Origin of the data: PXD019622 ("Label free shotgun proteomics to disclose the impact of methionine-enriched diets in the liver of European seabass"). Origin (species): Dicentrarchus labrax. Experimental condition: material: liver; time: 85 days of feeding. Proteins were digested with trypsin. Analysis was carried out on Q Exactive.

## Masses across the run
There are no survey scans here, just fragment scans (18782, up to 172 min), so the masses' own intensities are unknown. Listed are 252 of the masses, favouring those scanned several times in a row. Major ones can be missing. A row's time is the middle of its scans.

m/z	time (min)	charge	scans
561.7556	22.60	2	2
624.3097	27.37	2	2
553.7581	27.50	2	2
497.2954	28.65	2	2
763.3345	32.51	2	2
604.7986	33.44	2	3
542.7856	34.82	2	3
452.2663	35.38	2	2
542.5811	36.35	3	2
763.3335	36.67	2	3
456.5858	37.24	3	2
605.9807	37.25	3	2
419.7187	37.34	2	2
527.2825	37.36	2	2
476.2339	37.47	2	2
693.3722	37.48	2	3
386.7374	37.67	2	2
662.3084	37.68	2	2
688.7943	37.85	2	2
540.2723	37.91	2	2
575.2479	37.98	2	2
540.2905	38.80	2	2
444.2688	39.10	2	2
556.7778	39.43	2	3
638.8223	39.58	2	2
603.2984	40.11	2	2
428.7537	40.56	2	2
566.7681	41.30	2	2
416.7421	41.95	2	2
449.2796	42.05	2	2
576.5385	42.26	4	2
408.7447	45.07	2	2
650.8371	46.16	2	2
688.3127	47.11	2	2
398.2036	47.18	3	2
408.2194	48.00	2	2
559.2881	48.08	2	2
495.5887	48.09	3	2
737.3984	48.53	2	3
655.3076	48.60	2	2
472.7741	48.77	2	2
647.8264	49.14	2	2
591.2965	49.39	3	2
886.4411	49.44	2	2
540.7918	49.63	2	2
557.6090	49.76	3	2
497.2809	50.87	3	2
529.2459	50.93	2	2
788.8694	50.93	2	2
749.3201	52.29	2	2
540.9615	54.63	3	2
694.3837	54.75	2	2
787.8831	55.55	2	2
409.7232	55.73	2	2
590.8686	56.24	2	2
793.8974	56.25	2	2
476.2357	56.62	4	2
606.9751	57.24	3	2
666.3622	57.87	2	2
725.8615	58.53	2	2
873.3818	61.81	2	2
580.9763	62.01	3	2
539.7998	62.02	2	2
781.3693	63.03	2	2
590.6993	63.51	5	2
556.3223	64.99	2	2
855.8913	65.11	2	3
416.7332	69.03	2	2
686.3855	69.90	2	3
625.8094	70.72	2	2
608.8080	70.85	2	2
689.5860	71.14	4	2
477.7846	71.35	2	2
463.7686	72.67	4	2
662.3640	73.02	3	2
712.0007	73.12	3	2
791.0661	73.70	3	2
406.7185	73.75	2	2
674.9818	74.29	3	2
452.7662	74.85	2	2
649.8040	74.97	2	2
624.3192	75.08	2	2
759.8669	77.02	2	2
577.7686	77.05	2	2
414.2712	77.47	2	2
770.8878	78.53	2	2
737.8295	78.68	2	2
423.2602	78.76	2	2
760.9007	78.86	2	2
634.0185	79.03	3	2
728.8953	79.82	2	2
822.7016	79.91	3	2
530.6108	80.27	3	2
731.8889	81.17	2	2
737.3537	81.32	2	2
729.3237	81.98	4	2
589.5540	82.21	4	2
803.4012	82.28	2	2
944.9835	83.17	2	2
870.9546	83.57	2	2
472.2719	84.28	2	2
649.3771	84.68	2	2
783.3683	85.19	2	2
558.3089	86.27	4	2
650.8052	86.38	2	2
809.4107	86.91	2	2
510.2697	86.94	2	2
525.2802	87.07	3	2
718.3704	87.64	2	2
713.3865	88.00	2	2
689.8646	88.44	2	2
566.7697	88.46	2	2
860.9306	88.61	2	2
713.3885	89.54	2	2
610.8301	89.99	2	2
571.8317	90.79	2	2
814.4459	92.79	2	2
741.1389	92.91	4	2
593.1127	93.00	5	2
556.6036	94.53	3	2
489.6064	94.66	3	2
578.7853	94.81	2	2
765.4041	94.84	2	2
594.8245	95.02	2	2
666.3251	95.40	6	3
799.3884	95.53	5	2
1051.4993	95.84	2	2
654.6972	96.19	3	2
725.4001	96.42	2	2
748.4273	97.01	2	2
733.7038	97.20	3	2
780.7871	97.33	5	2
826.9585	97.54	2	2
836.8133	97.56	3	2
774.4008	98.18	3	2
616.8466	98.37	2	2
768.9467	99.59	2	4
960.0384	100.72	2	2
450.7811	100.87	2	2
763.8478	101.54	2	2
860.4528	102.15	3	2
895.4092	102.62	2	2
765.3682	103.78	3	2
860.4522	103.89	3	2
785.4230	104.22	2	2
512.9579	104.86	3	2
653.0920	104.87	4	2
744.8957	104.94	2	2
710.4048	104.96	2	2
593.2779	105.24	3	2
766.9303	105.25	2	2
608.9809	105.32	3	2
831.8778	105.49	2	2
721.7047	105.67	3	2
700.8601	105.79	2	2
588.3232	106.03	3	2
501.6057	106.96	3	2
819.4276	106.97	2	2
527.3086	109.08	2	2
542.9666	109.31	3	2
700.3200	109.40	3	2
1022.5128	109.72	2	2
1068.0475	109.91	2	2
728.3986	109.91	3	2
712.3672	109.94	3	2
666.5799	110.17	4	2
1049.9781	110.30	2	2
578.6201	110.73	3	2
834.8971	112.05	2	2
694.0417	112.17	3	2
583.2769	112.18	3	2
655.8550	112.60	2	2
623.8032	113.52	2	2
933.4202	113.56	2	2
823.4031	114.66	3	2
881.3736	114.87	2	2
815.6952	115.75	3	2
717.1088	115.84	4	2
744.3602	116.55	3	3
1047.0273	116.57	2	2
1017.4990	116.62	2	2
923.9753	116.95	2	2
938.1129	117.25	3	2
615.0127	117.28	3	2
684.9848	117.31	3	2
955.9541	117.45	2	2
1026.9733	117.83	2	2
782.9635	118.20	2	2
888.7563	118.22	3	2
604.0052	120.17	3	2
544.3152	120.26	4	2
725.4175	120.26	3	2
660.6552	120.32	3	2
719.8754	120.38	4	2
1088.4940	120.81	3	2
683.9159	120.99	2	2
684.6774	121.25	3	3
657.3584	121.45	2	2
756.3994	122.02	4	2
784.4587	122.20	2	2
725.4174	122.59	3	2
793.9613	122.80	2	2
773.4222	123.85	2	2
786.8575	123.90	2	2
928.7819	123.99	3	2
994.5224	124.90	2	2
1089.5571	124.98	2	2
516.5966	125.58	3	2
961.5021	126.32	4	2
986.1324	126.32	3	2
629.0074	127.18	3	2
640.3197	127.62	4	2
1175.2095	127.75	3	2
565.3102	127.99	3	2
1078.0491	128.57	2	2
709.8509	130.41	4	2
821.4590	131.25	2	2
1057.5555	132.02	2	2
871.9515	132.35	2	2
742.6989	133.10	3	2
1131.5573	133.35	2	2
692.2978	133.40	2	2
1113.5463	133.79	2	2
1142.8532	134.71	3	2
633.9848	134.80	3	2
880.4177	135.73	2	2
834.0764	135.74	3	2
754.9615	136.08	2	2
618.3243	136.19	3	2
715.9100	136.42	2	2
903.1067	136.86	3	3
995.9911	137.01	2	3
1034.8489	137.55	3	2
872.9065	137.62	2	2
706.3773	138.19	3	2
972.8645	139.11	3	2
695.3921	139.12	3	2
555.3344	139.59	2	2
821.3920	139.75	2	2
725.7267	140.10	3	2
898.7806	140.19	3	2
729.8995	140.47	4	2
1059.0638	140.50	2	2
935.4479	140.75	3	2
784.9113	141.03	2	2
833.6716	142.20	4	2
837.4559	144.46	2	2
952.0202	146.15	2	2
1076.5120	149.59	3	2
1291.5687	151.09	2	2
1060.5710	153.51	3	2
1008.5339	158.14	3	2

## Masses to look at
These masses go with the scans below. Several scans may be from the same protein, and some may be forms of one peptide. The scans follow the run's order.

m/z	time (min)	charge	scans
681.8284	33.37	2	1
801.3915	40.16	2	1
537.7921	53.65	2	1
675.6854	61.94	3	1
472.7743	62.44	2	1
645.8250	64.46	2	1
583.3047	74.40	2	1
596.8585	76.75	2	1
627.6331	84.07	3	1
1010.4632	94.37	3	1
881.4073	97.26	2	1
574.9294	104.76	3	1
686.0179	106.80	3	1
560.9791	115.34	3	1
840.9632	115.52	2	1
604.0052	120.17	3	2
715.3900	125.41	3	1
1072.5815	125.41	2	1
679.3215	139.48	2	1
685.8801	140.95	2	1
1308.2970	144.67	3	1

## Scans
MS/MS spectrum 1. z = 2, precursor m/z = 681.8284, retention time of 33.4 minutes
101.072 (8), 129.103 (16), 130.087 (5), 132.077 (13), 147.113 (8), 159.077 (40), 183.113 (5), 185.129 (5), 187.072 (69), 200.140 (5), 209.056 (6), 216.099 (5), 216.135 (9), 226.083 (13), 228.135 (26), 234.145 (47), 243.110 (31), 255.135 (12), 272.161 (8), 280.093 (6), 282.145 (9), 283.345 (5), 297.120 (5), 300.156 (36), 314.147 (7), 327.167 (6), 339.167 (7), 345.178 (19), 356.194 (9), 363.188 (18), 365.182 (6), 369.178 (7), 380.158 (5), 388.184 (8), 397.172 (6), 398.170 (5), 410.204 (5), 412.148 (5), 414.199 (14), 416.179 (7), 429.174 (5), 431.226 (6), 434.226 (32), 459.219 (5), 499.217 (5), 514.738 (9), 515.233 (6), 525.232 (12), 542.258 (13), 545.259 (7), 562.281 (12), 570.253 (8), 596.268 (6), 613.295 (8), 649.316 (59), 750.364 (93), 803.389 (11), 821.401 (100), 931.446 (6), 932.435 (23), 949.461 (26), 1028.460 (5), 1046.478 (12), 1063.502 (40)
Proposed peptide: DALNQATSQAESK, near certain
Source protein: Ribosome binding protein 1a (A0A8C4DB07)
Peak labels: 101.072 = immonium Q; 129.103 = y1-H2O; 130.087 = y1-NH3; 147.113 = y1; 159.077 = a2; 185.129 = int(AL); 187.072 = b2; 200.140 = int(LN-CO); 216.099 = int(SQ); 216.135 = y2-H2O; 228.135 = int(LN); 234.145 = y2; 243.110 = int(NQ); 272.161 = a3; 282.145 = b3-H2O; 300.156 = b3; 314.147 = int(NQA); 345.178 = y3-H2O; 356.194 = int(LNQ); 363.188 = y3; 388.184 = int(QATS); 397.172 = b4-NH3; 414.199 = b4; 416.179 = int(SQAE); 434.226 = y4; 525.232 = b5-NH3; 542.258 = b5; 545.259 = y5-NH3; 562.281 = y5; 596.268 = b6-NH3; 613.295 = b6; 649.316 = y6; 750.364 = y7; 803.389 = y8-H2O; 821.401 = y8; 931.446 = y9-H2O; 932.435 = y9-NH3; 949.461 = y9; 1046.478 = y10-NH3; 1063.502 = y10

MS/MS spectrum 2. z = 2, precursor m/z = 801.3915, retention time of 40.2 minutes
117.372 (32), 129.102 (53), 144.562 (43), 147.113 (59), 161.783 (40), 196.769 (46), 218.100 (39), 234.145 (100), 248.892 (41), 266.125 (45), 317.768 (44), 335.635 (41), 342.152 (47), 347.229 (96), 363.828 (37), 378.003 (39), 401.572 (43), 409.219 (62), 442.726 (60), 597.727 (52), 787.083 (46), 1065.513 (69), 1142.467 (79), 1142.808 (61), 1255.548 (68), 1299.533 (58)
Proposed peptide: VTAHQLC[+57.0215]DC[+57.0215]GIISK, very likely
Source protein: Desmoplakin a (LOC127373778, A0A8C4HWH1)
Peak labels: 129.102 = y1-H2O; 147.113 = y1; 234.145 = y2; 347.229 = y3; 409.219 = b4; 1065.513 = y9; 1142.467 = b10; 1255.548 = b11

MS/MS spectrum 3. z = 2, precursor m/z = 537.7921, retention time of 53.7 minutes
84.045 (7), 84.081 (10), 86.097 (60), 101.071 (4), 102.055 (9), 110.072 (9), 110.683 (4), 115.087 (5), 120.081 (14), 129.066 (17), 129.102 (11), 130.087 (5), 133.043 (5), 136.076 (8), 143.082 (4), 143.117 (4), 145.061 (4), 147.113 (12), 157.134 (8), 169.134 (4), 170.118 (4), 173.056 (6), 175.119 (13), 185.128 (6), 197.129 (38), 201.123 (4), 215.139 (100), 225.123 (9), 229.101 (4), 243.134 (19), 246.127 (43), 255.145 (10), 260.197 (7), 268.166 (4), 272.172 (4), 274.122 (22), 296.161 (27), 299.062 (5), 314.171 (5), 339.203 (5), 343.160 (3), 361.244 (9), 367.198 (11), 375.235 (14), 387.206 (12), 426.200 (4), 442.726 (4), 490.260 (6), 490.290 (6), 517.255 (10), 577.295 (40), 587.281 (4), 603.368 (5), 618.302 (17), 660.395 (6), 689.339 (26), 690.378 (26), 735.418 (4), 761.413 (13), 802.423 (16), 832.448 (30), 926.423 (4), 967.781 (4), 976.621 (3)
Proposed peptide: EIAALSDTVR, near certain
Source protein: Nuclear factor 7, brain (A0A8P4KCT1)
Peak labels: 84.045 = immonium E-H2O; 86.097 = immonium L/I; 102.055 = a1; 115.087 = int(AA-CO); 143.082 = int(AA); 157.134 = int(IA-CO); 175.119 = y1; 185.128 = int(IA); 201.123 = int(LS); 215.139 = a2; 225.123 = b2-H2O; 243.134 = b2; 296.161 = b3-H2O; 314.171 = b3; 367.198 = b4-H2O; 375.235 = y3; 490.260 = y4; 577.295 = y5; 690.378 = y6; 761.413 = y7; 832.448 = y8
Likely co-fragmented peptide: C[+57.0215]LIATGGMPR, charge 2, m/z 538.27; its peaks: 272.172 = y2; 274.122 = b2; 387.206 = b3; 517.255 = y5; 618.302 = y6; 689.339 = y7; 802.423 = y8

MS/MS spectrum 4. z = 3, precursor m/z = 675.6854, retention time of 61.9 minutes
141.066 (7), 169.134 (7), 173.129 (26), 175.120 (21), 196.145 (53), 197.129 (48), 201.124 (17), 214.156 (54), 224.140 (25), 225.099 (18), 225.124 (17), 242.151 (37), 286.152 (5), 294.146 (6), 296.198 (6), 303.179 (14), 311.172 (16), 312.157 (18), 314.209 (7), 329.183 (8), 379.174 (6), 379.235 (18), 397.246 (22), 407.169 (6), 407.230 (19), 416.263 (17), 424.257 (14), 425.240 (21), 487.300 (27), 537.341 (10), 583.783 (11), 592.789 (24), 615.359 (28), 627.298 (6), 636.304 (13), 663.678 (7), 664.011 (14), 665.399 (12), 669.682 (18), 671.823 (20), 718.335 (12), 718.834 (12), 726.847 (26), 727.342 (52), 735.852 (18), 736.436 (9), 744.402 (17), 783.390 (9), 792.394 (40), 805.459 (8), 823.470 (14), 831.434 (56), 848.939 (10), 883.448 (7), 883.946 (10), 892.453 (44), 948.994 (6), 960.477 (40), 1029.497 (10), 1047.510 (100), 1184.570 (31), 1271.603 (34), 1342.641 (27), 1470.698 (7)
Proposed peptide: QLSLLQASHSESEQALQR, near certain
Source protein: Ribosome binding protein 1a (A0A8C4DB07)
Peak labels: 173.129 = int(LS-CO); 175.120 = y1; 201.124 = int(LS); 214.156 = a2; 224.140 = b2-H2O; 225.099 = int(SH); 225.124 = b2-NH3; 242.151 = b2; 286.152 = y2-NH3; 296.198 = int(LSL-H2O); 303.179 = y2; 311.172 = b3-H2O; 312.157 = b3-NH3; 314.209 = int(LSL); 329.183 = b3; 416.263 = y3; 424.257 = b4-H2O; 425.240 = b4-NH3; 487.300 = y4; 537.341 = b5-H2O; 583.783 = y10-H2O²⁺; 592.789 = y10²⁺; 615.359 = y5; 627.298 = y11-H2O²⁺; 636.304 = y11²⁺; 665.399 = b6-H2O; 669.682 = precursor-H2O³⁺; 671.823 = y12²⁺; 726.847 = y13-H2O²⁺; 727.342 = y13-NH3²⁺; 735.852 = y13²⁺; 736.436 = b7-H2O; 744.402 = y6; 783.390 = y14-H2O²⁺; 792.394 = y14²⁺; 823.470 = b8-H2O; 831.434 = y7; 848.939 = y15²⁺; 883.448 = y16-H2O²⁺; 883.946 = y16-NH3²⁺; 892.453 = y16²⁺; 948.994 = y17²⁺; 960.477 = y8; 1029.497 = y9-H2O; 1047.510 = y9; 1184.570 = y10; 1271.603 = y11; 1342.641 = y12; 1470.698 = y13

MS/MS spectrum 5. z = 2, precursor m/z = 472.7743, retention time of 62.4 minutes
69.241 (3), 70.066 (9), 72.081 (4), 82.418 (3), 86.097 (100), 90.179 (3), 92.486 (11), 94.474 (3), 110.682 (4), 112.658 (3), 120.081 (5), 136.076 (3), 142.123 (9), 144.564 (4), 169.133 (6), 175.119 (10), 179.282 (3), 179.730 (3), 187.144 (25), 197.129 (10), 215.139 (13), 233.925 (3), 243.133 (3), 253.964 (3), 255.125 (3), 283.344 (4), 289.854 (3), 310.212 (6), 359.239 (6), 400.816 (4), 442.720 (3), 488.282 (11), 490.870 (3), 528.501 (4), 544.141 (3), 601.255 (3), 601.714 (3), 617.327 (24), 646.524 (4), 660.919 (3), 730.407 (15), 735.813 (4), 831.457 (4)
Proposed peptide: ITIEEAIR, near certain
Source protein: Desmoplakin a (LOC127373778, A0A8C4HWH1)
Peak labels: 86.097 = immonium L/I; 175.119 = y1; 187.144 = a2; 197.129 = b2-H2O; 215.139 = b2; 243.133 = int(IE); 310.212 = b3-H2O; 359.239 = y3; 488.282 = y4; 617.327 = y5; 730.407 = y6; 831.457 = y7

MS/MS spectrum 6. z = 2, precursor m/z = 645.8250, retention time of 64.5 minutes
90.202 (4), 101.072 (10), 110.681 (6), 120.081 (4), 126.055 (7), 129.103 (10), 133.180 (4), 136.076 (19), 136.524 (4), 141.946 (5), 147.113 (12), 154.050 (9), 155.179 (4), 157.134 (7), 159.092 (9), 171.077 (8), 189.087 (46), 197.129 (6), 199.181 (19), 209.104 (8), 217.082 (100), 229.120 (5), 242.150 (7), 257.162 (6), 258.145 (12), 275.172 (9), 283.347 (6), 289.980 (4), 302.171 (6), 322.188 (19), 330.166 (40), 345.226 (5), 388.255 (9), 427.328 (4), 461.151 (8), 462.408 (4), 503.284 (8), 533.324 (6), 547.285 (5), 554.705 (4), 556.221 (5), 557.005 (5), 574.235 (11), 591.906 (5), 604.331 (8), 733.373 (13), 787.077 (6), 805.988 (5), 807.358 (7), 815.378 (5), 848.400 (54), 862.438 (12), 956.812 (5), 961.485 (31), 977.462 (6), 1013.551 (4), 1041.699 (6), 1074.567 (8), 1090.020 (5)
Proposed peptide: SELLDETDLQK, near certain
Source protein: Desmoplakin a (LOC127373778, A0A8C4HWH1)
Peak labels: 101.072 = immonium Q; 129.103 = y1-H2O; 147.113 = y1; 189.087 = a2; 217.082 = b2; 229.120 = int(LD); 242.150 = int(LQ); 257.162 = y2-H2O; 258.145 = y2-NH3; 275.172 = y2; 302.171 = a3; 330.166 = b3; 388.255 = y3; 461.151 = int(DETD); 503.284 = y4; 604.331 = y5; 733.373 = y6; 848.400 = y7; 961.485 = y8; 1074.567 = y9

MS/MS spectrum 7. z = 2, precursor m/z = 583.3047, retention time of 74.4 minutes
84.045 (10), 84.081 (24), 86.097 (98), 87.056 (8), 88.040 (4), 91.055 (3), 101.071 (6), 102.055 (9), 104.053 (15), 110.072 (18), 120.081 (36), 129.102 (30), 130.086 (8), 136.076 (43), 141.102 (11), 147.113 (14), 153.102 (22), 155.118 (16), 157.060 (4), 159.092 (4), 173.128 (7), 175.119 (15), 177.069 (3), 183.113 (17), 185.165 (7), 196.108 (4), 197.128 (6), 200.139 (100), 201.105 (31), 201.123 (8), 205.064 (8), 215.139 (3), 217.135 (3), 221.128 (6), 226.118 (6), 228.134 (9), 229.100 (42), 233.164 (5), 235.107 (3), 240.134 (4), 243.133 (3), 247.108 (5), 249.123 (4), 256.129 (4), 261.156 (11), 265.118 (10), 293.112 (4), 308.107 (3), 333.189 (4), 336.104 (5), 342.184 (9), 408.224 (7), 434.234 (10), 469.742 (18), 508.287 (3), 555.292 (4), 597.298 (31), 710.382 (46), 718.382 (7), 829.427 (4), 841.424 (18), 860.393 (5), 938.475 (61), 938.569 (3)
Proposed peptide: NIPMLYTASR, near certain
Source protein: Catenin alpha-1 (A0A8C4HTJ5)
Peak labels: 86.097 = immonium L/I; 87.056 = a1; 104.053 = immonium M; 136.076 = immonium Y; 175.119 = y1; 200.139 = a2; 201.105 = int(PM-CO); 228.134 = b2; 229.100 = int(PM); 247.108 = int(YT-H2O); 265.118 = int(YT); 333.189 = y3; 342.184 = int(IPM); 434.234 = y4; 469.742 = y8²⁺; 597.298 = y5; 710.382 = y6; 841.424 = y7; 938.475 = y8

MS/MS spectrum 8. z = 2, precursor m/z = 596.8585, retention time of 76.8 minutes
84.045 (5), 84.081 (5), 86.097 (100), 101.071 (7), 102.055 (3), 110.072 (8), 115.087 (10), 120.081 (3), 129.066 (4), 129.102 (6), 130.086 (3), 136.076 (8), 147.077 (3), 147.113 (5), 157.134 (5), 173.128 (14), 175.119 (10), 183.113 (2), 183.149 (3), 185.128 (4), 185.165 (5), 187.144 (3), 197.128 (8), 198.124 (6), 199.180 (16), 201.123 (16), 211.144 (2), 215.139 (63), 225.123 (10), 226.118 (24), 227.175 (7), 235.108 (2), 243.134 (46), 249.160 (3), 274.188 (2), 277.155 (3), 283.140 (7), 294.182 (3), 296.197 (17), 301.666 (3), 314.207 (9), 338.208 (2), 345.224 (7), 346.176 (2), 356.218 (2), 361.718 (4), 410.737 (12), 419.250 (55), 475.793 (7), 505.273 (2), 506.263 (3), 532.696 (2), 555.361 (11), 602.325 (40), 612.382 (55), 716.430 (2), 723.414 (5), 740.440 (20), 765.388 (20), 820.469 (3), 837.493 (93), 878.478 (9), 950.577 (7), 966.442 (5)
Proposed peptide: EILPQGPIAVR, near certain
Source protein: Enoyl CoA hydratase domain containing 2 (echdc2, A0A8P4G9I0)
Peak labels: 84.045 = immonium E-H2O; 86.097 = immonium L/I; 101.071 = immonium Q; 102.055 = a1; 157.134 = int(IA-CO); 175.119 = y1; 183.149 = int(LP-CO); 185.128 = int(IA); 198.124 = int(PQ-CO); 199.180 = int(IL-CO); 211.144 = int(LP); 215.139 = a2; 225.123 = b2-H2O; 226.118 = int(PQ); 227.175 = int(IL); 243.134 = b2; 274.188 = y2; 283.140 = int(PQG); 338.208 = b3-H2O; 345.224 = y3; 356.218 = b3; 410.737 = y8-NH3²⁺; 419.250 = y8²⁺; 475.793 = y9²⁺; 555.361 = y5; 612.382 = y6; 723.414 = y7-NH3; 740.440 = y7; 820.469 = y8-NH3; 837.493 = y8; 950.577 = y9
Likely co-fragmented peptide: LSLLYPATTGR, charge 2, m/z 596.34; its peaks: 201.123 = b2; 314.207 = b3; 505.273 = y5; 602.325 = y6; 765.388 = y7; 878.478 = y8

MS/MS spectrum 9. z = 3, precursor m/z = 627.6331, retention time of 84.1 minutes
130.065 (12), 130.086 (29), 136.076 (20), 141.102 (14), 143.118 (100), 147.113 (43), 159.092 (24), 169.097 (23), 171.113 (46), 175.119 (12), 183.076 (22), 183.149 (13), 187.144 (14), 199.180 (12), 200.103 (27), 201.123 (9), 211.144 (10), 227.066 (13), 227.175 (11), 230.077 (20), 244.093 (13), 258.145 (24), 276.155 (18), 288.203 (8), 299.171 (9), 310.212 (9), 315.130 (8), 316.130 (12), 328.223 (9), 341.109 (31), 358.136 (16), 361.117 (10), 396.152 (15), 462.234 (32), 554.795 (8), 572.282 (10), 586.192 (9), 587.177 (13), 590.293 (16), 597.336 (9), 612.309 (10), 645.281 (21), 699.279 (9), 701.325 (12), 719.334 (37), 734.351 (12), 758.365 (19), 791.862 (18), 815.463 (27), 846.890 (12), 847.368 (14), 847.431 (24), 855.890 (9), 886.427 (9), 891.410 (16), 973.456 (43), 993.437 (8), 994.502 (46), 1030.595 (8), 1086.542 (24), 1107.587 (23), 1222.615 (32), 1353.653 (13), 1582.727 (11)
Proposed peptide: VAQDNMDLFKEQWEK, near certain
Source protein: Catenin alpha-1 (A0A8C4HTJ5)
Peak labels: 130.086 = y1-NH3; 143.118 = a2; 147.113 = y1; 159.092 = immonium W; 171.113 = b2; 200.103 = int(AQ); 230.077 = int(DN); 244.093 = int(QD); 258.145 = y2-H2O; 276.155 = y2; 299.171 = b3; 315.130 = int(AQD); 316.130 = int(WE); 358.136 = int(QDN); 361.117 = int(DNM); 462.234 = y3; 572.282 = y4-H2O; 590.293 = y4; 701.325 = y5-H2O; 719.334 = y5; 734.351 = y11²⁺; 791.862 = y12²⁺; 846.890 = y13-H2O²⁺; 847.431 = y6; 855.890 = y13²⁺; 891.410 = y14²⁺; 994.502 = y7; 1107.587 = y8; 1222.615 = y9; 1353.653 = y10; 1582.727 = y12

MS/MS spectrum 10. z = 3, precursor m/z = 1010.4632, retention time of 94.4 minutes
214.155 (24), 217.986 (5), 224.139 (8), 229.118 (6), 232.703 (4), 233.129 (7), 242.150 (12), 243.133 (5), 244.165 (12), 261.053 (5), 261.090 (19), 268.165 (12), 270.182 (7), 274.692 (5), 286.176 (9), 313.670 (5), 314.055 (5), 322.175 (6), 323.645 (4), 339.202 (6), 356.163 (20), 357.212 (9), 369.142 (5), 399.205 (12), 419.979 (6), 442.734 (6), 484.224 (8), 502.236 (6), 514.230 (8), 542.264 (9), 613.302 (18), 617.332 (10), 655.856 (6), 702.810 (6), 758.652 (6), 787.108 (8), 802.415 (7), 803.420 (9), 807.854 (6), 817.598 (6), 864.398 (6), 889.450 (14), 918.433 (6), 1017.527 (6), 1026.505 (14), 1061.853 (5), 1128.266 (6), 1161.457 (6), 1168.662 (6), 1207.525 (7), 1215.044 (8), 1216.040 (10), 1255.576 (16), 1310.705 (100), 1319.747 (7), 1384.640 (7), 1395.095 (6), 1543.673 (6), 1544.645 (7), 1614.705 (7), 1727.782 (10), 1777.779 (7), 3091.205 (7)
Proposed peptide: QLMEVSEVEQELAC[+57.0215]QNDHSNAQQSVR, very likely
Source protein: Vacuolar protein sorting-associated protein 45 (vps45, A0A8P4KHB2)
Peak labels: 214.155 = a2; 224.139 = b2-H2O; 242.150 = b2; 356.163 = b3-NH3; 484.224 = b4-H2O; 502.236 = b4; 617.332 = y5; 802.415 = y7; 807.854 = y14²⁺; 864.398 = y15²⁺; 889.450 = y8; 1026.505 = y9; 1215.044 = y21²⁺; 1255.576 = y11; 1543.673 = y13; 1614.705 = y14; 1727.782 = y15

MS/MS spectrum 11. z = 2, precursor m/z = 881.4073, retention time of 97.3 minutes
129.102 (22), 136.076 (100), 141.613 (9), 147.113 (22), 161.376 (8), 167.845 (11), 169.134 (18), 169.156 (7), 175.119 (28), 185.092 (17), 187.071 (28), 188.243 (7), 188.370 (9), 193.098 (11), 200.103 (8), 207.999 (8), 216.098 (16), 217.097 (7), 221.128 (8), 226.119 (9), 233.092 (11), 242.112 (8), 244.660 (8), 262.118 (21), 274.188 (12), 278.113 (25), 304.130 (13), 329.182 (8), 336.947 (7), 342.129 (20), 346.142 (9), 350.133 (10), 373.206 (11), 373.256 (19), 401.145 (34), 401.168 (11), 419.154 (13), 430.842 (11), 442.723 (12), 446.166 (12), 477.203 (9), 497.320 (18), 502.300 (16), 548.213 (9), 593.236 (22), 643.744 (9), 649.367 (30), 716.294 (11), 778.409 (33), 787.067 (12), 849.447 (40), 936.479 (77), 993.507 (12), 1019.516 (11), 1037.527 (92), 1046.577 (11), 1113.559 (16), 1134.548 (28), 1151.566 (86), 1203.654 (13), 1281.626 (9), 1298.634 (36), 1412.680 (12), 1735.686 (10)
Proposed peptide: EGYNFNTSAEFEVVR, near certain
Source protein: Beta-centractin (actr1b, A0A8P4K144)
Peak labels: 136.076 = immonium Y; 175.119 = y1; 187.071 = b2; 216.098 = int(NT); 262.118 = int(NF); 274.188 = y2; 278.113 = int(YN); 350.133 = b3; 373.256 = y3; 446.166 = b4-H2O; 502.300 = y4; 593.236 = b5-H2O; 649.367 = y5; 778.409 = y6; 849.447 = y7; 936.479 = y8; 1019.516 = y9-H2O; 1037.527 = y9; 1134.548 = y10-NH3; 1151.566 = y10; 1298.634 = y11; 1412.680 = y12

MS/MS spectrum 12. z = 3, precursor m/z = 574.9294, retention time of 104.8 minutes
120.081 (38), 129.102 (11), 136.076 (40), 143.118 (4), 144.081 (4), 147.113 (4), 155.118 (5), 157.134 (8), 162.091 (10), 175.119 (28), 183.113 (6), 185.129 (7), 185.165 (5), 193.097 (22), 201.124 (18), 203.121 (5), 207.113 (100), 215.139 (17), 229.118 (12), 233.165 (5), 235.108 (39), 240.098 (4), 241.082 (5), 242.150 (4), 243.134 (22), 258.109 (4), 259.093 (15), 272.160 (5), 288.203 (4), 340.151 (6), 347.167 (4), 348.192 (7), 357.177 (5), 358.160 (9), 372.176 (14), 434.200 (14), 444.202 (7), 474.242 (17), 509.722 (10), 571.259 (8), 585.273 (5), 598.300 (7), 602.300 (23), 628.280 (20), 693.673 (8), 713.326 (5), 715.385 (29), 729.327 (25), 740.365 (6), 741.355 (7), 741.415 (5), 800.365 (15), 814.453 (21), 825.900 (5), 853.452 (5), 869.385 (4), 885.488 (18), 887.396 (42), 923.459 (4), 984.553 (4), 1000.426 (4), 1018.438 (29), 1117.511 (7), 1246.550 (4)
Proposed peptide: SFLEEVMSATGHSGDR, near certain
Source protein: Vacuolar protein sorting-associated protein 45 (vps45, A0A8P4KHB2)
Peak labels: 120.081 = immonium F; 175.119 = y1; 201.124 = int(EV-CO); 207.113 = a2; 215.139 = int(LE-CO); 229.118 = int(EV); 235.108 = b2; 241.082 = int(EE-H2O); 243.134 = int(LE); 259.093 = int(EE); 340.151 = int(EEV-H2O); 347.167 = y3; 348.192 = b3; 358.160 = int(EEV); 372.176 = int(LEE); 434.200 = y4; 444.202 = y9²⁺; 509.722 = y10²⁺; 571.259 = y5; 628.280 = y6; 729.327 = y7; 800.365 = y8; 869.385 = y9-H2O; 887.396 = y9; 1000.426 = y10-H2O; 1018.438 = y10; 1117.511 = y11; 1246.550 = y12

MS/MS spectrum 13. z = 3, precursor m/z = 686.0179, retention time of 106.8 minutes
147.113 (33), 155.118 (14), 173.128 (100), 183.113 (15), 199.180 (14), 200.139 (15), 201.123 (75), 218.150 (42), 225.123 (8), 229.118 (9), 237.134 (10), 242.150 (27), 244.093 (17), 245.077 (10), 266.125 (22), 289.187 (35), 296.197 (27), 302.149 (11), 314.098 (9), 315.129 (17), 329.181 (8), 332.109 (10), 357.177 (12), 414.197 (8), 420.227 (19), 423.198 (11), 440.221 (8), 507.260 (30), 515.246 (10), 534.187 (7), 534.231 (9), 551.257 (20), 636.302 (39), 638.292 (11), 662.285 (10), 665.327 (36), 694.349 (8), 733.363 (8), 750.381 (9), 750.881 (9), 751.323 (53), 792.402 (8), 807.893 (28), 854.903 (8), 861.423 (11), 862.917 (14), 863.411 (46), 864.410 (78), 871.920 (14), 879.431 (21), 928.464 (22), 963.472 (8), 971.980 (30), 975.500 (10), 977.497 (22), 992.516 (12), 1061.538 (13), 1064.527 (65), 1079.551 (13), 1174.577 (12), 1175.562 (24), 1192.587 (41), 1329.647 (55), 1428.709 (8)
Proposed peptide: LSLQDAVHQSIIDESMAAK, near certain
Source protein: Desmoplakin a (LOC127373778, A0A8C4HWH1)
Peak labels: 147.113 = y1; 173.128 = a2; 183.113 = b2-H2O; 200.139 = y2-H2O; 201.123 = b2; 218.150 = y2; 229.118 = int(ID); 237.134 = int(VH); 242.150 = int(LQ); 244.093 = int(QD); 245.077 = int(DE); 266.125 = int(HQ); 289.187 = y3; 296.197 = b3-H2O; 314.098 = int(DES-H2O); 315.129 = int(QDA); 329.181 = int(SLQ); 332.109 = int(DES); 357.177 = int(LQD); 414.197 = int(QDAV); 420.227 = y4; 423.198 = int(DAVH); 507.260 = y5; 636.302 = y6; 665.327 = y12²⁺; 750.381 = y14²⁺; 750.881 = y14²⁺ M+1; 751.323 = y7; 807.893 = y15²⁺; 862.917 = y16-H2O²⁺; 863.411 = y16-NH3²⁺; 864.410 = y8; 871.920 = y16²⁺; 928.464 = y17²⁺; 963.472 = y18-NH3²⁺; 971.980 = y18²⁺; 977.497 = y9; 992.516 = b9; 1061.538 = b10-H2O; 1064.527 = y10; 1079.551 = b10; 1174.577 = y11-H2O; 1175.562 = y11-NH3; 1192.587 = y11; 1329.647 = y12; 1428.709 = y13

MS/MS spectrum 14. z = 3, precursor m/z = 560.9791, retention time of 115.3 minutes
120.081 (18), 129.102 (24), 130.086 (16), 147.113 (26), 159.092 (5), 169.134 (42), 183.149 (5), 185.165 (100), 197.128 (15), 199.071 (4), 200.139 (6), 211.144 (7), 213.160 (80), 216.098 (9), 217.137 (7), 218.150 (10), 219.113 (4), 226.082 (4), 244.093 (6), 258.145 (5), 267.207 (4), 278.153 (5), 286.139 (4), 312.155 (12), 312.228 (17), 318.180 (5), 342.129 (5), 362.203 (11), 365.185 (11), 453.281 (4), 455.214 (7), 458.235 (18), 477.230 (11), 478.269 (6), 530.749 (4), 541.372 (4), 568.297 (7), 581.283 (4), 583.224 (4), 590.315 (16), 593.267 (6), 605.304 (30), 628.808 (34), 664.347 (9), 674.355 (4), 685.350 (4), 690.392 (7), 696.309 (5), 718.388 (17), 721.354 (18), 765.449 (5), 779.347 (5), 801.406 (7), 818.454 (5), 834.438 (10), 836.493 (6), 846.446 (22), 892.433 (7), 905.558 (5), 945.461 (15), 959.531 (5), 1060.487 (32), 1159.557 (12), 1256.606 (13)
Proposed peptide: VLVLPVDGSHWLSMK, near certain
Source protein: UDP-glucuronosyltransferase (LOC127365858, A0A8C4HYC9)
Peak labels: 129.102 = y1-H2O; 130.086 = y1-NH3; 147.113 = y1; 159.092 = immonium W; 169.134 = int(PV-CO); 183.149 = int(LP-CO); 185.165 = a2; 197.128 = int(PV); 211.144 = int(LP); 213.160 = b2; 278.153 = y2; 312.155 = int(PVD); 312.228 = b3; 365.185 = y3; 478.269 = y4; 530.749 = y9²⁺; 593.267 = int(PVDGSH); 628.808 = y11²⁺; 664.347 = y5; 685.350 = y12²⁺; 801.406 = y6; 945.461 = y8; 1060.487 = y9; 1159.557 = y10; 1256.606 = y11
Likely co-fragmented peptide: SRVDFLQLMIDSQK, charge 3, m/z 560.63; its peaks: 362.203 = y3; 458.235 = b4; 477.230 = y4; 590.315 = y5; 605.304 = b5; 718.388 = b6; 721.354 = y6; 834.438 = y7; 846.446 = b7; 959.531 = b8

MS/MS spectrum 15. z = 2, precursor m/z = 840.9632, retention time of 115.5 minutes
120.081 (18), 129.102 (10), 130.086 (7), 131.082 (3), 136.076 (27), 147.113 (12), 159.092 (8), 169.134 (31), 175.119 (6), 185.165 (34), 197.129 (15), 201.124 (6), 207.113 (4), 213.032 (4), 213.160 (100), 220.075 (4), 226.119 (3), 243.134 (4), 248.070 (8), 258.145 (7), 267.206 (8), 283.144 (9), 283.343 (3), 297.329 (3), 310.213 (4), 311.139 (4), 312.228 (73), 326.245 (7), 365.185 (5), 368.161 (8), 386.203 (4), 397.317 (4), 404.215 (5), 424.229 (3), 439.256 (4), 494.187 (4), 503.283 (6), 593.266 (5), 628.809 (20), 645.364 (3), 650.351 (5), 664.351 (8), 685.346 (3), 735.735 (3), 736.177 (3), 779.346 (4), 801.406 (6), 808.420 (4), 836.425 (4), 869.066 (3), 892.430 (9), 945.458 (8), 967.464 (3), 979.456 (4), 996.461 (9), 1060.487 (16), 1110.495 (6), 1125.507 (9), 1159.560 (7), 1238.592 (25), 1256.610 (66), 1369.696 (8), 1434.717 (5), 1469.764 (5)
Same neutral mass as scan 14, at another charge and at about the same time. The peaks in common include scan 14's y5, y6, y8, y9, y10, y11, y11²⁺ and y12²⁺.
Proposed peptide: VLVLPVDGSHWLSMK, near certain
Source protein: UDP-glucuronosyltransferase (LOC127365858, A0A8C4HYC9)
Peak labels: 129.102 = y1-H2O; 130.086 = y1-NH3; 147.113 = y1; 159.092 = immonium W; 169.134 = int(PV-CO); 185.165 = a2; 197.129 = int(PV); 201.124 = int(LS); 213.160 = b2; 310.213 = int(VLP); 312.228 = b3; 326.245 = int(LVL); 365.185 = y3; 593.266 = int(PVDGSH); 628.809 = y11²⁺; 664.351 = y5; 685.346 = y12²⁺; 801.406 = y6; 945.458 = y8; 1060.487 = y9; 1159.560 = y10; 1238.592 = y11-H2O; 1256.610 = y11; 1369.696 = y12

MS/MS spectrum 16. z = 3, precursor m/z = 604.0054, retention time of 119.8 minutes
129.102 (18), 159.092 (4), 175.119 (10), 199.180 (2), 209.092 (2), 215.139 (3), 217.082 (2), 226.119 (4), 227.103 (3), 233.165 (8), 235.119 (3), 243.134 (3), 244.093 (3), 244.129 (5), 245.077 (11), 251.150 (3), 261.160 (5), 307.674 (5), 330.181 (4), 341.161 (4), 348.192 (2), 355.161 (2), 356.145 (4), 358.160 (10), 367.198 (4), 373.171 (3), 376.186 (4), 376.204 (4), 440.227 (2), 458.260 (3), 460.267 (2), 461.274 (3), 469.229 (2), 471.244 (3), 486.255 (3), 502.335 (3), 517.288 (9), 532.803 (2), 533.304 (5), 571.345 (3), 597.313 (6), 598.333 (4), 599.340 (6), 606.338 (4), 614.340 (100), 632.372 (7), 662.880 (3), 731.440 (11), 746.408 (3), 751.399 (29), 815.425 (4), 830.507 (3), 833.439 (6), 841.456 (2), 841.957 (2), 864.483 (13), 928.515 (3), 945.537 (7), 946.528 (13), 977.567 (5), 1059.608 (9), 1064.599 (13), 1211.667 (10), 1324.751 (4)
Proposed peptide: no confident match

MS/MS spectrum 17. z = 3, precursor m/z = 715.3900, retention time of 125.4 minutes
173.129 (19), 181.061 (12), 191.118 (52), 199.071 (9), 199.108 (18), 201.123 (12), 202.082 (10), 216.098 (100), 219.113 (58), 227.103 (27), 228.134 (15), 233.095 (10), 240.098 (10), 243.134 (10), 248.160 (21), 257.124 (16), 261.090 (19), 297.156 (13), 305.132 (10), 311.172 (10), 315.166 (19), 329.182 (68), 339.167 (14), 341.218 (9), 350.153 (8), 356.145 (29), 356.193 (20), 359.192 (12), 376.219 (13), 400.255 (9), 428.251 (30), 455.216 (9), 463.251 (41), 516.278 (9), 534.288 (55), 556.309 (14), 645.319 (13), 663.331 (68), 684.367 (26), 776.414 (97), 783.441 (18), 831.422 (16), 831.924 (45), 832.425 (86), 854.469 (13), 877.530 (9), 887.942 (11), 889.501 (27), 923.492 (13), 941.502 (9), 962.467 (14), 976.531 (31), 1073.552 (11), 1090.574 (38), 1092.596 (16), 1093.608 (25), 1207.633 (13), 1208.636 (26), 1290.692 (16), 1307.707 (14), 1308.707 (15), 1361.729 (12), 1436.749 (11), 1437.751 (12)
Proposed peptide: SQLVQQVASINSLLEASQTK, near certain
Source protein: Ribosome binding protein 1a (A0A8C4DB07)
Peak labels: 173.129 = int(SI-CO); 199.071 = b2-NH3; 201.123 = int(SI); 202.082 = int(NS); 216.098 = b2; 228.134 = int(VQ); 243.134 = int(LE); 248.160 = y2; 257.124 = int(QQ); 297.156 = int(SIN-H2O); 311.172 = b3-H2O; 315.166 = int(SIN); 329.182 = b3; 341.218 = int(QLV); 356.193 = int(VQQ); 359.192 = y3-NH3; 376.219 = y3; 400.255 = a4; 428.251 = b4; 463.251 = y4; 516.278 = y5-H2O; 534.288 = y5; 556.309 = b5; 645.319 = y6-H2O; 663.331 = y6; 684.367 = b6; 776.414 = y7; 783.441 = b7; 854.469 = b8; 889.501 = y8; 923.492 = b9-H2O; 941.502 = b9; 976.531 = y9; 1073.552 = y10-NH3; 1090.574 = y10; 1290.692 = y12; 1361.729 = y13

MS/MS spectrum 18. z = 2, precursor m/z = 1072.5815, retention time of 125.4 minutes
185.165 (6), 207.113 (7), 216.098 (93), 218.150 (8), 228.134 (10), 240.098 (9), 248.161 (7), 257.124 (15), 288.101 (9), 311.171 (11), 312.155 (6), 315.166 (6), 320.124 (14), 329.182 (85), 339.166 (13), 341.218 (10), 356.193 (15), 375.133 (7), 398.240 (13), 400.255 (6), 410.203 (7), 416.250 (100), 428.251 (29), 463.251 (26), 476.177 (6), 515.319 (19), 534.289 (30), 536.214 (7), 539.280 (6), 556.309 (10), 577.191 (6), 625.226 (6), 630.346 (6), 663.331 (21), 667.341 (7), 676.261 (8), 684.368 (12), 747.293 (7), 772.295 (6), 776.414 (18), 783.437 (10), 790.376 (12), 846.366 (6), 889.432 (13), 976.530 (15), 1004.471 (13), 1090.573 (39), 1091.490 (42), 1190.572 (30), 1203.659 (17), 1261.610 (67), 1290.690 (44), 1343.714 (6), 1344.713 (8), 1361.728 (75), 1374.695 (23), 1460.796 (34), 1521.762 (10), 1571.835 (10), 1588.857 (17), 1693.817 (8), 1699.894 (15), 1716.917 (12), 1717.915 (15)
The same neutral mass as scan 17, at another charge and at about the same time. Recurring here: scan 17's y4, y5, y6, y7, y9, y10, y12 and y13.
Proposed peptide: SQLVQQVASINSLLEASQTK, near certain
Source protein: Ribosome binding protein 1a (A0A8C4DB07)
Peak labels: 216.098 = b2; 228.134 = int(VQ); 248.161 = y2; 257.124 = int(QQ); 311.171 = b3-H2O; 312.155 = b3-NH3; 315.166 = int(SIN); 329.182 = b3; 341.218 = int(QLV); 356.193 = int(VQQ); 400.255 = a4; 428.251 = b4; 463.251 = y4; 534.289 = y5; 539.280 = b5-NH3; 556.309 = b5; 663.331 = y6; 667.341 = b6-NH3; 684.368 = b6; 776.414 = y7; 783.437 = b7; 976.530 = y9; 1090.573 = y10; 1203.659 = y11; 1290.690 = y12; 1343.714 = y13-H2O; 1344.713 = y13-NH3; 1361.728 = y13; 1460.796 = y14; 1571.835 = y15-NH3; 1588.857 = y15; 1699.894 = y16-NH3; 1716.917 = y16; 1717.915 = y16 M+1
Likely co-fragmented peptide: MSSFGDFIAVSDVC[+57.0215]DVPTAK, charge 2, m/z 1073.50; its peaks: 218.150 = y2; 416.250 = y4; 515.319 = y5; 625.226 = b6; 630.346 = y6; 772.295 = b7; 790.376 = y7; 1004.471 = y9; 1190.572 = y11; 1261.610 = y12; 1374.695 = y13; 1521.762 = y14; 1693.817 = y16

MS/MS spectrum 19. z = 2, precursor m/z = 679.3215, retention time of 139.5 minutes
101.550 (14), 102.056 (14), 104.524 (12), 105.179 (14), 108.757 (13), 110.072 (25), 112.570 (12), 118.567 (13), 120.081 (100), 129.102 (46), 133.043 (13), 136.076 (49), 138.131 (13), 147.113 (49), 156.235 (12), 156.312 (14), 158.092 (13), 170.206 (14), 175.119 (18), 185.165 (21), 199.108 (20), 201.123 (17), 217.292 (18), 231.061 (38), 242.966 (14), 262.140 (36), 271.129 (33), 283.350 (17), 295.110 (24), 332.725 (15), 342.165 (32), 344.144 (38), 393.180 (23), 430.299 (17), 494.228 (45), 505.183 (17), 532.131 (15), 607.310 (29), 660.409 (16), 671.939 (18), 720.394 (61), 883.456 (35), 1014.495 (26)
Proposed peptide: DDIMYLLTMDK, near certain
Source protein: SUMO-activating enzyme subunit 2 (uba2, A0A8C4DKP7)
Peak labels: 129.102 = y1-H2O; 136.076 = immonium Y; 147.113 = y1; 231.061 = b2; 262.140 = y2; 344.144 = b3; 393.180 = y3; 494.228 = y4; 607.310 = y5; 720.394 = y6; 883.456 = y7; 1014.495 = y8

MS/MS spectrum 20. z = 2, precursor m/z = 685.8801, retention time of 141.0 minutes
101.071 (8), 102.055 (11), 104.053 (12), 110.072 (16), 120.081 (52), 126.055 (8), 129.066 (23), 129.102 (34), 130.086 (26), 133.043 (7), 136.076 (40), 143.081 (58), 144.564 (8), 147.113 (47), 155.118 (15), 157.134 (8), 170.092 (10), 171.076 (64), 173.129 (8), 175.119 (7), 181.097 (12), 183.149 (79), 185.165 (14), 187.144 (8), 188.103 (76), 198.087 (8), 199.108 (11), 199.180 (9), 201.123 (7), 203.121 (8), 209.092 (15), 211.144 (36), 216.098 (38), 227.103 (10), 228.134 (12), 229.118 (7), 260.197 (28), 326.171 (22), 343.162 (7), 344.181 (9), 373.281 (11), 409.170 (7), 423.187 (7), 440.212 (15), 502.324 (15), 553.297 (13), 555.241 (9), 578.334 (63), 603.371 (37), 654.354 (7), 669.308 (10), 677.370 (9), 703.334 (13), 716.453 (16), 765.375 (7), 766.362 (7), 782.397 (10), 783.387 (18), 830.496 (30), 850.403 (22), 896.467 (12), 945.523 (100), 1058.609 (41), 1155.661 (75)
Proposed peptide: NTPLDNLTELLK, near certain
Source protein: Desmoplakin a (LOC127373778, A0A8C4HWH1)
Peak labels: 102.055 = immonium E; 129.102 = y1-H2O; 130.086 = y1-NH3; 147.113 = y1; 181.097 = int(TP-H2O); 183.149 = int(PL-CO); 188.103 = a2; 198.087 = b2-H2O; 199.108 = int(TP); 201.123 = int(LD-CO); 211.144 = int(PL); 216.098 = b2; 228.134 = int(NL); 229.118 = int(LD); 260.197 = y2; 326.171 = int(PLD); 343.162 = int(LDN); 344.181 = int(LTE); 373.281 = y3; 440.212 = int(PLDN); 502.324 = y4; 553.297 = int(PLDNL); 578.334 = y10²⁺; 603.371 = y5; 677.370 = precursor-NH3²⁺; 716.453 = y6; 830.496 = y7; 945.523 = y8; 1058.609 = y9; 1155.661 = y10

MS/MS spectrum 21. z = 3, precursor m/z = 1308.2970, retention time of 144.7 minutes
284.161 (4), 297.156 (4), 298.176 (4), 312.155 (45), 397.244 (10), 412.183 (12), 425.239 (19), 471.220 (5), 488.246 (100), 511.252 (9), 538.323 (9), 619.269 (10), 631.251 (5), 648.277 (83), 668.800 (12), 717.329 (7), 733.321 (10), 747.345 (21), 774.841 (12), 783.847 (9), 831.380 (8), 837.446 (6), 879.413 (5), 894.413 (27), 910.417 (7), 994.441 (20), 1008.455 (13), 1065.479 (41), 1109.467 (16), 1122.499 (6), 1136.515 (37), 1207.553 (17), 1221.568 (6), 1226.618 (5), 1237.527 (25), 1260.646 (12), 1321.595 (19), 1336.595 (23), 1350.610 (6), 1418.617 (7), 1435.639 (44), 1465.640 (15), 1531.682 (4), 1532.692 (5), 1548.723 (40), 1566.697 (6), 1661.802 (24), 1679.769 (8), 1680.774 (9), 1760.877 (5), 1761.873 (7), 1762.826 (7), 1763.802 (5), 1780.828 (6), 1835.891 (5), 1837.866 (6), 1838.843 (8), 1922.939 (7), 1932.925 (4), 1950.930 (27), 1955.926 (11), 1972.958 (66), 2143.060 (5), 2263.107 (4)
Proposed peptide: DPQAVSHC[+57.0215]VDQVETLTGLPDVIINNAAGNFVC[+57.0215]PSER, near certain
Source protein: 2,4-dienoyl-CoA reductase [(3E)-enoyl-CoA-producing], mitochondrial (decr1, A0A8P4KTI0)
Peak labels: 297.156 = int(PQA); 312.155 = int(PDV); 412.183 = b4; 425.239 = int(LPDV); 471.220 = y4-NH3; 488.246 = y4; 511.252 = b5; 538.323 = int(PDVII); 619.269 = b11²⁺; 631.251 = y5-NH3; 648.277 = y5; 668.800 = b12²⁺; 717.329 = b7-H2O; 733.321 = b13²⁺; 747.345 = y6; 774.841 = b14-H2O²⁺; 783.847 = b14²⁺; 831.380 = b15-H2O²⁺; 894.413 = y7; 910.417 = b17-H2O²⁺; 994.441 = b9; 1008.455 = y8; 1065.479 = y9; 1109.467 = b10; 1136.515 = y10; 1207.553 = y11; 1237.527 = b11; 1321.595 = y12; 1336.595 = b12; 1418.617 = y13-NH3; 1435.639 = y13; 1465.640 = b13; 1548.723 = y14; 1566.697 = b14; 1661.802 = y15; 1679.769 = b15; 1680.774 = b15 M+1; 1760.877 = y16; 1761.873 = y16 M+1; 1763.802 = b16-NH3; 1780.828 = b16; 1922.939 = a18; 1932.925 = b18-H2O; 1950.930 = b18; 1955.926 = y18-NH3; 1972.958 = y18; 2143.060 = y20

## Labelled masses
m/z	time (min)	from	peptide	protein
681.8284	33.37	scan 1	DALNQATSQAESK	Ribosome binding protein 1a (A0A8C4DB07)
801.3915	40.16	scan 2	VTAHQLC[+57.0215]DC[+57.0215]GIISK	Desmoplakin a (A0A8C4HWH1)
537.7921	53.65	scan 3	EIAALSDTVR	Nuclear factor 7, brain (A0A8P4KCT1)
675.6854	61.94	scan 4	QLSLLQASHSESEQALQR	Ribosome binding protein 1a (A0A8C4DB07)
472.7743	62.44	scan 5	ITIEEAIR	Desmoplakin a (A0A8C4HWH1)
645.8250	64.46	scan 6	SELLDETDLQK	Desmoplakin a (A0A8C4HWH1)
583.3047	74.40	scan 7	NIPMLYTASR	Catenin alpha-1 (A0A8C4HTJ5)
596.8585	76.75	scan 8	EILPQGPIAVR	echdc2
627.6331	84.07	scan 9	VAQDNMDLFKEQWEK	Catenin alpha-1 (A0A8C4HTJ5)
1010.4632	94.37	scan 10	QLMEVSEVEQELAC[+57.0215]QNDHSNAQQSVR	vps45
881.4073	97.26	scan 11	EGYNFNTSAEFEVVR	actr1b
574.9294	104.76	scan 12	SFLEEVMSATGHSGDR	vps45
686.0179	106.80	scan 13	LSLQDAVHQSIIDESMAAK	Desmoplakin a (A0A8C4HWH1)
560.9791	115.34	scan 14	VLVLPVDGSHWLSMK	UDP-glucuronosyltransferase (A0A8C4HYC9)
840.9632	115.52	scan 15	VLVLPVDGSHWLSMK	UDP-glucuronosyltransferase (A0A8C4HYC9)
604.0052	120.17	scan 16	no label	-
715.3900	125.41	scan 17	SQLVQQVASINSLLEASQTK	Ribosome binding protein 1a (A0A8C4DB07)
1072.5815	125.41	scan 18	SQLVQQVASINSLLEASQTK	Ribosome binding protein 1a (A0A8C4DB07)
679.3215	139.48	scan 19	DDIMYLLTMDK	uba2
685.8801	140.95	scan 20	NTPLDNLTELLK	Desmoplakin a (A0A8C4HWH1)
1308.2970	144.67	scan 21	DPQAVSHC[+57.0215]VDQVETLTGLPDVIINNAAGNFVC[+57.0215]PSER	decr1

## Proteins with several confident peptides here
- Scans 1, 4, 17 and 18: 3 peptides of Ribosome binding protein 1a (A0A8C4DB07). These scans cover residues 521-533, 579-596 and 665-684 of its 1160 residues.
- Scans 2, 5, 6, 13 and 20: 5 peptides of Desmoplakin a (LOC127373778, A0A8C4HWH1). These scans cover residues 410-421, 1824-1837, 2071-2081, 2517-2535 and 2593-2600 of its 2716 residues.
- Scans 7 and 9: 2 peptides of Catenin alpha-1 (A0A8C4HTJ5). These scans cover residues 229-238 and 491-505 of its 919 residues.
- Scans 10 and 12: 2 peptides of Vacuolar protein sorting-associated protein 45 (vps45, A0A8P4KHB2). These scans cover residues 346-371 and 542-557 of its 568 residues.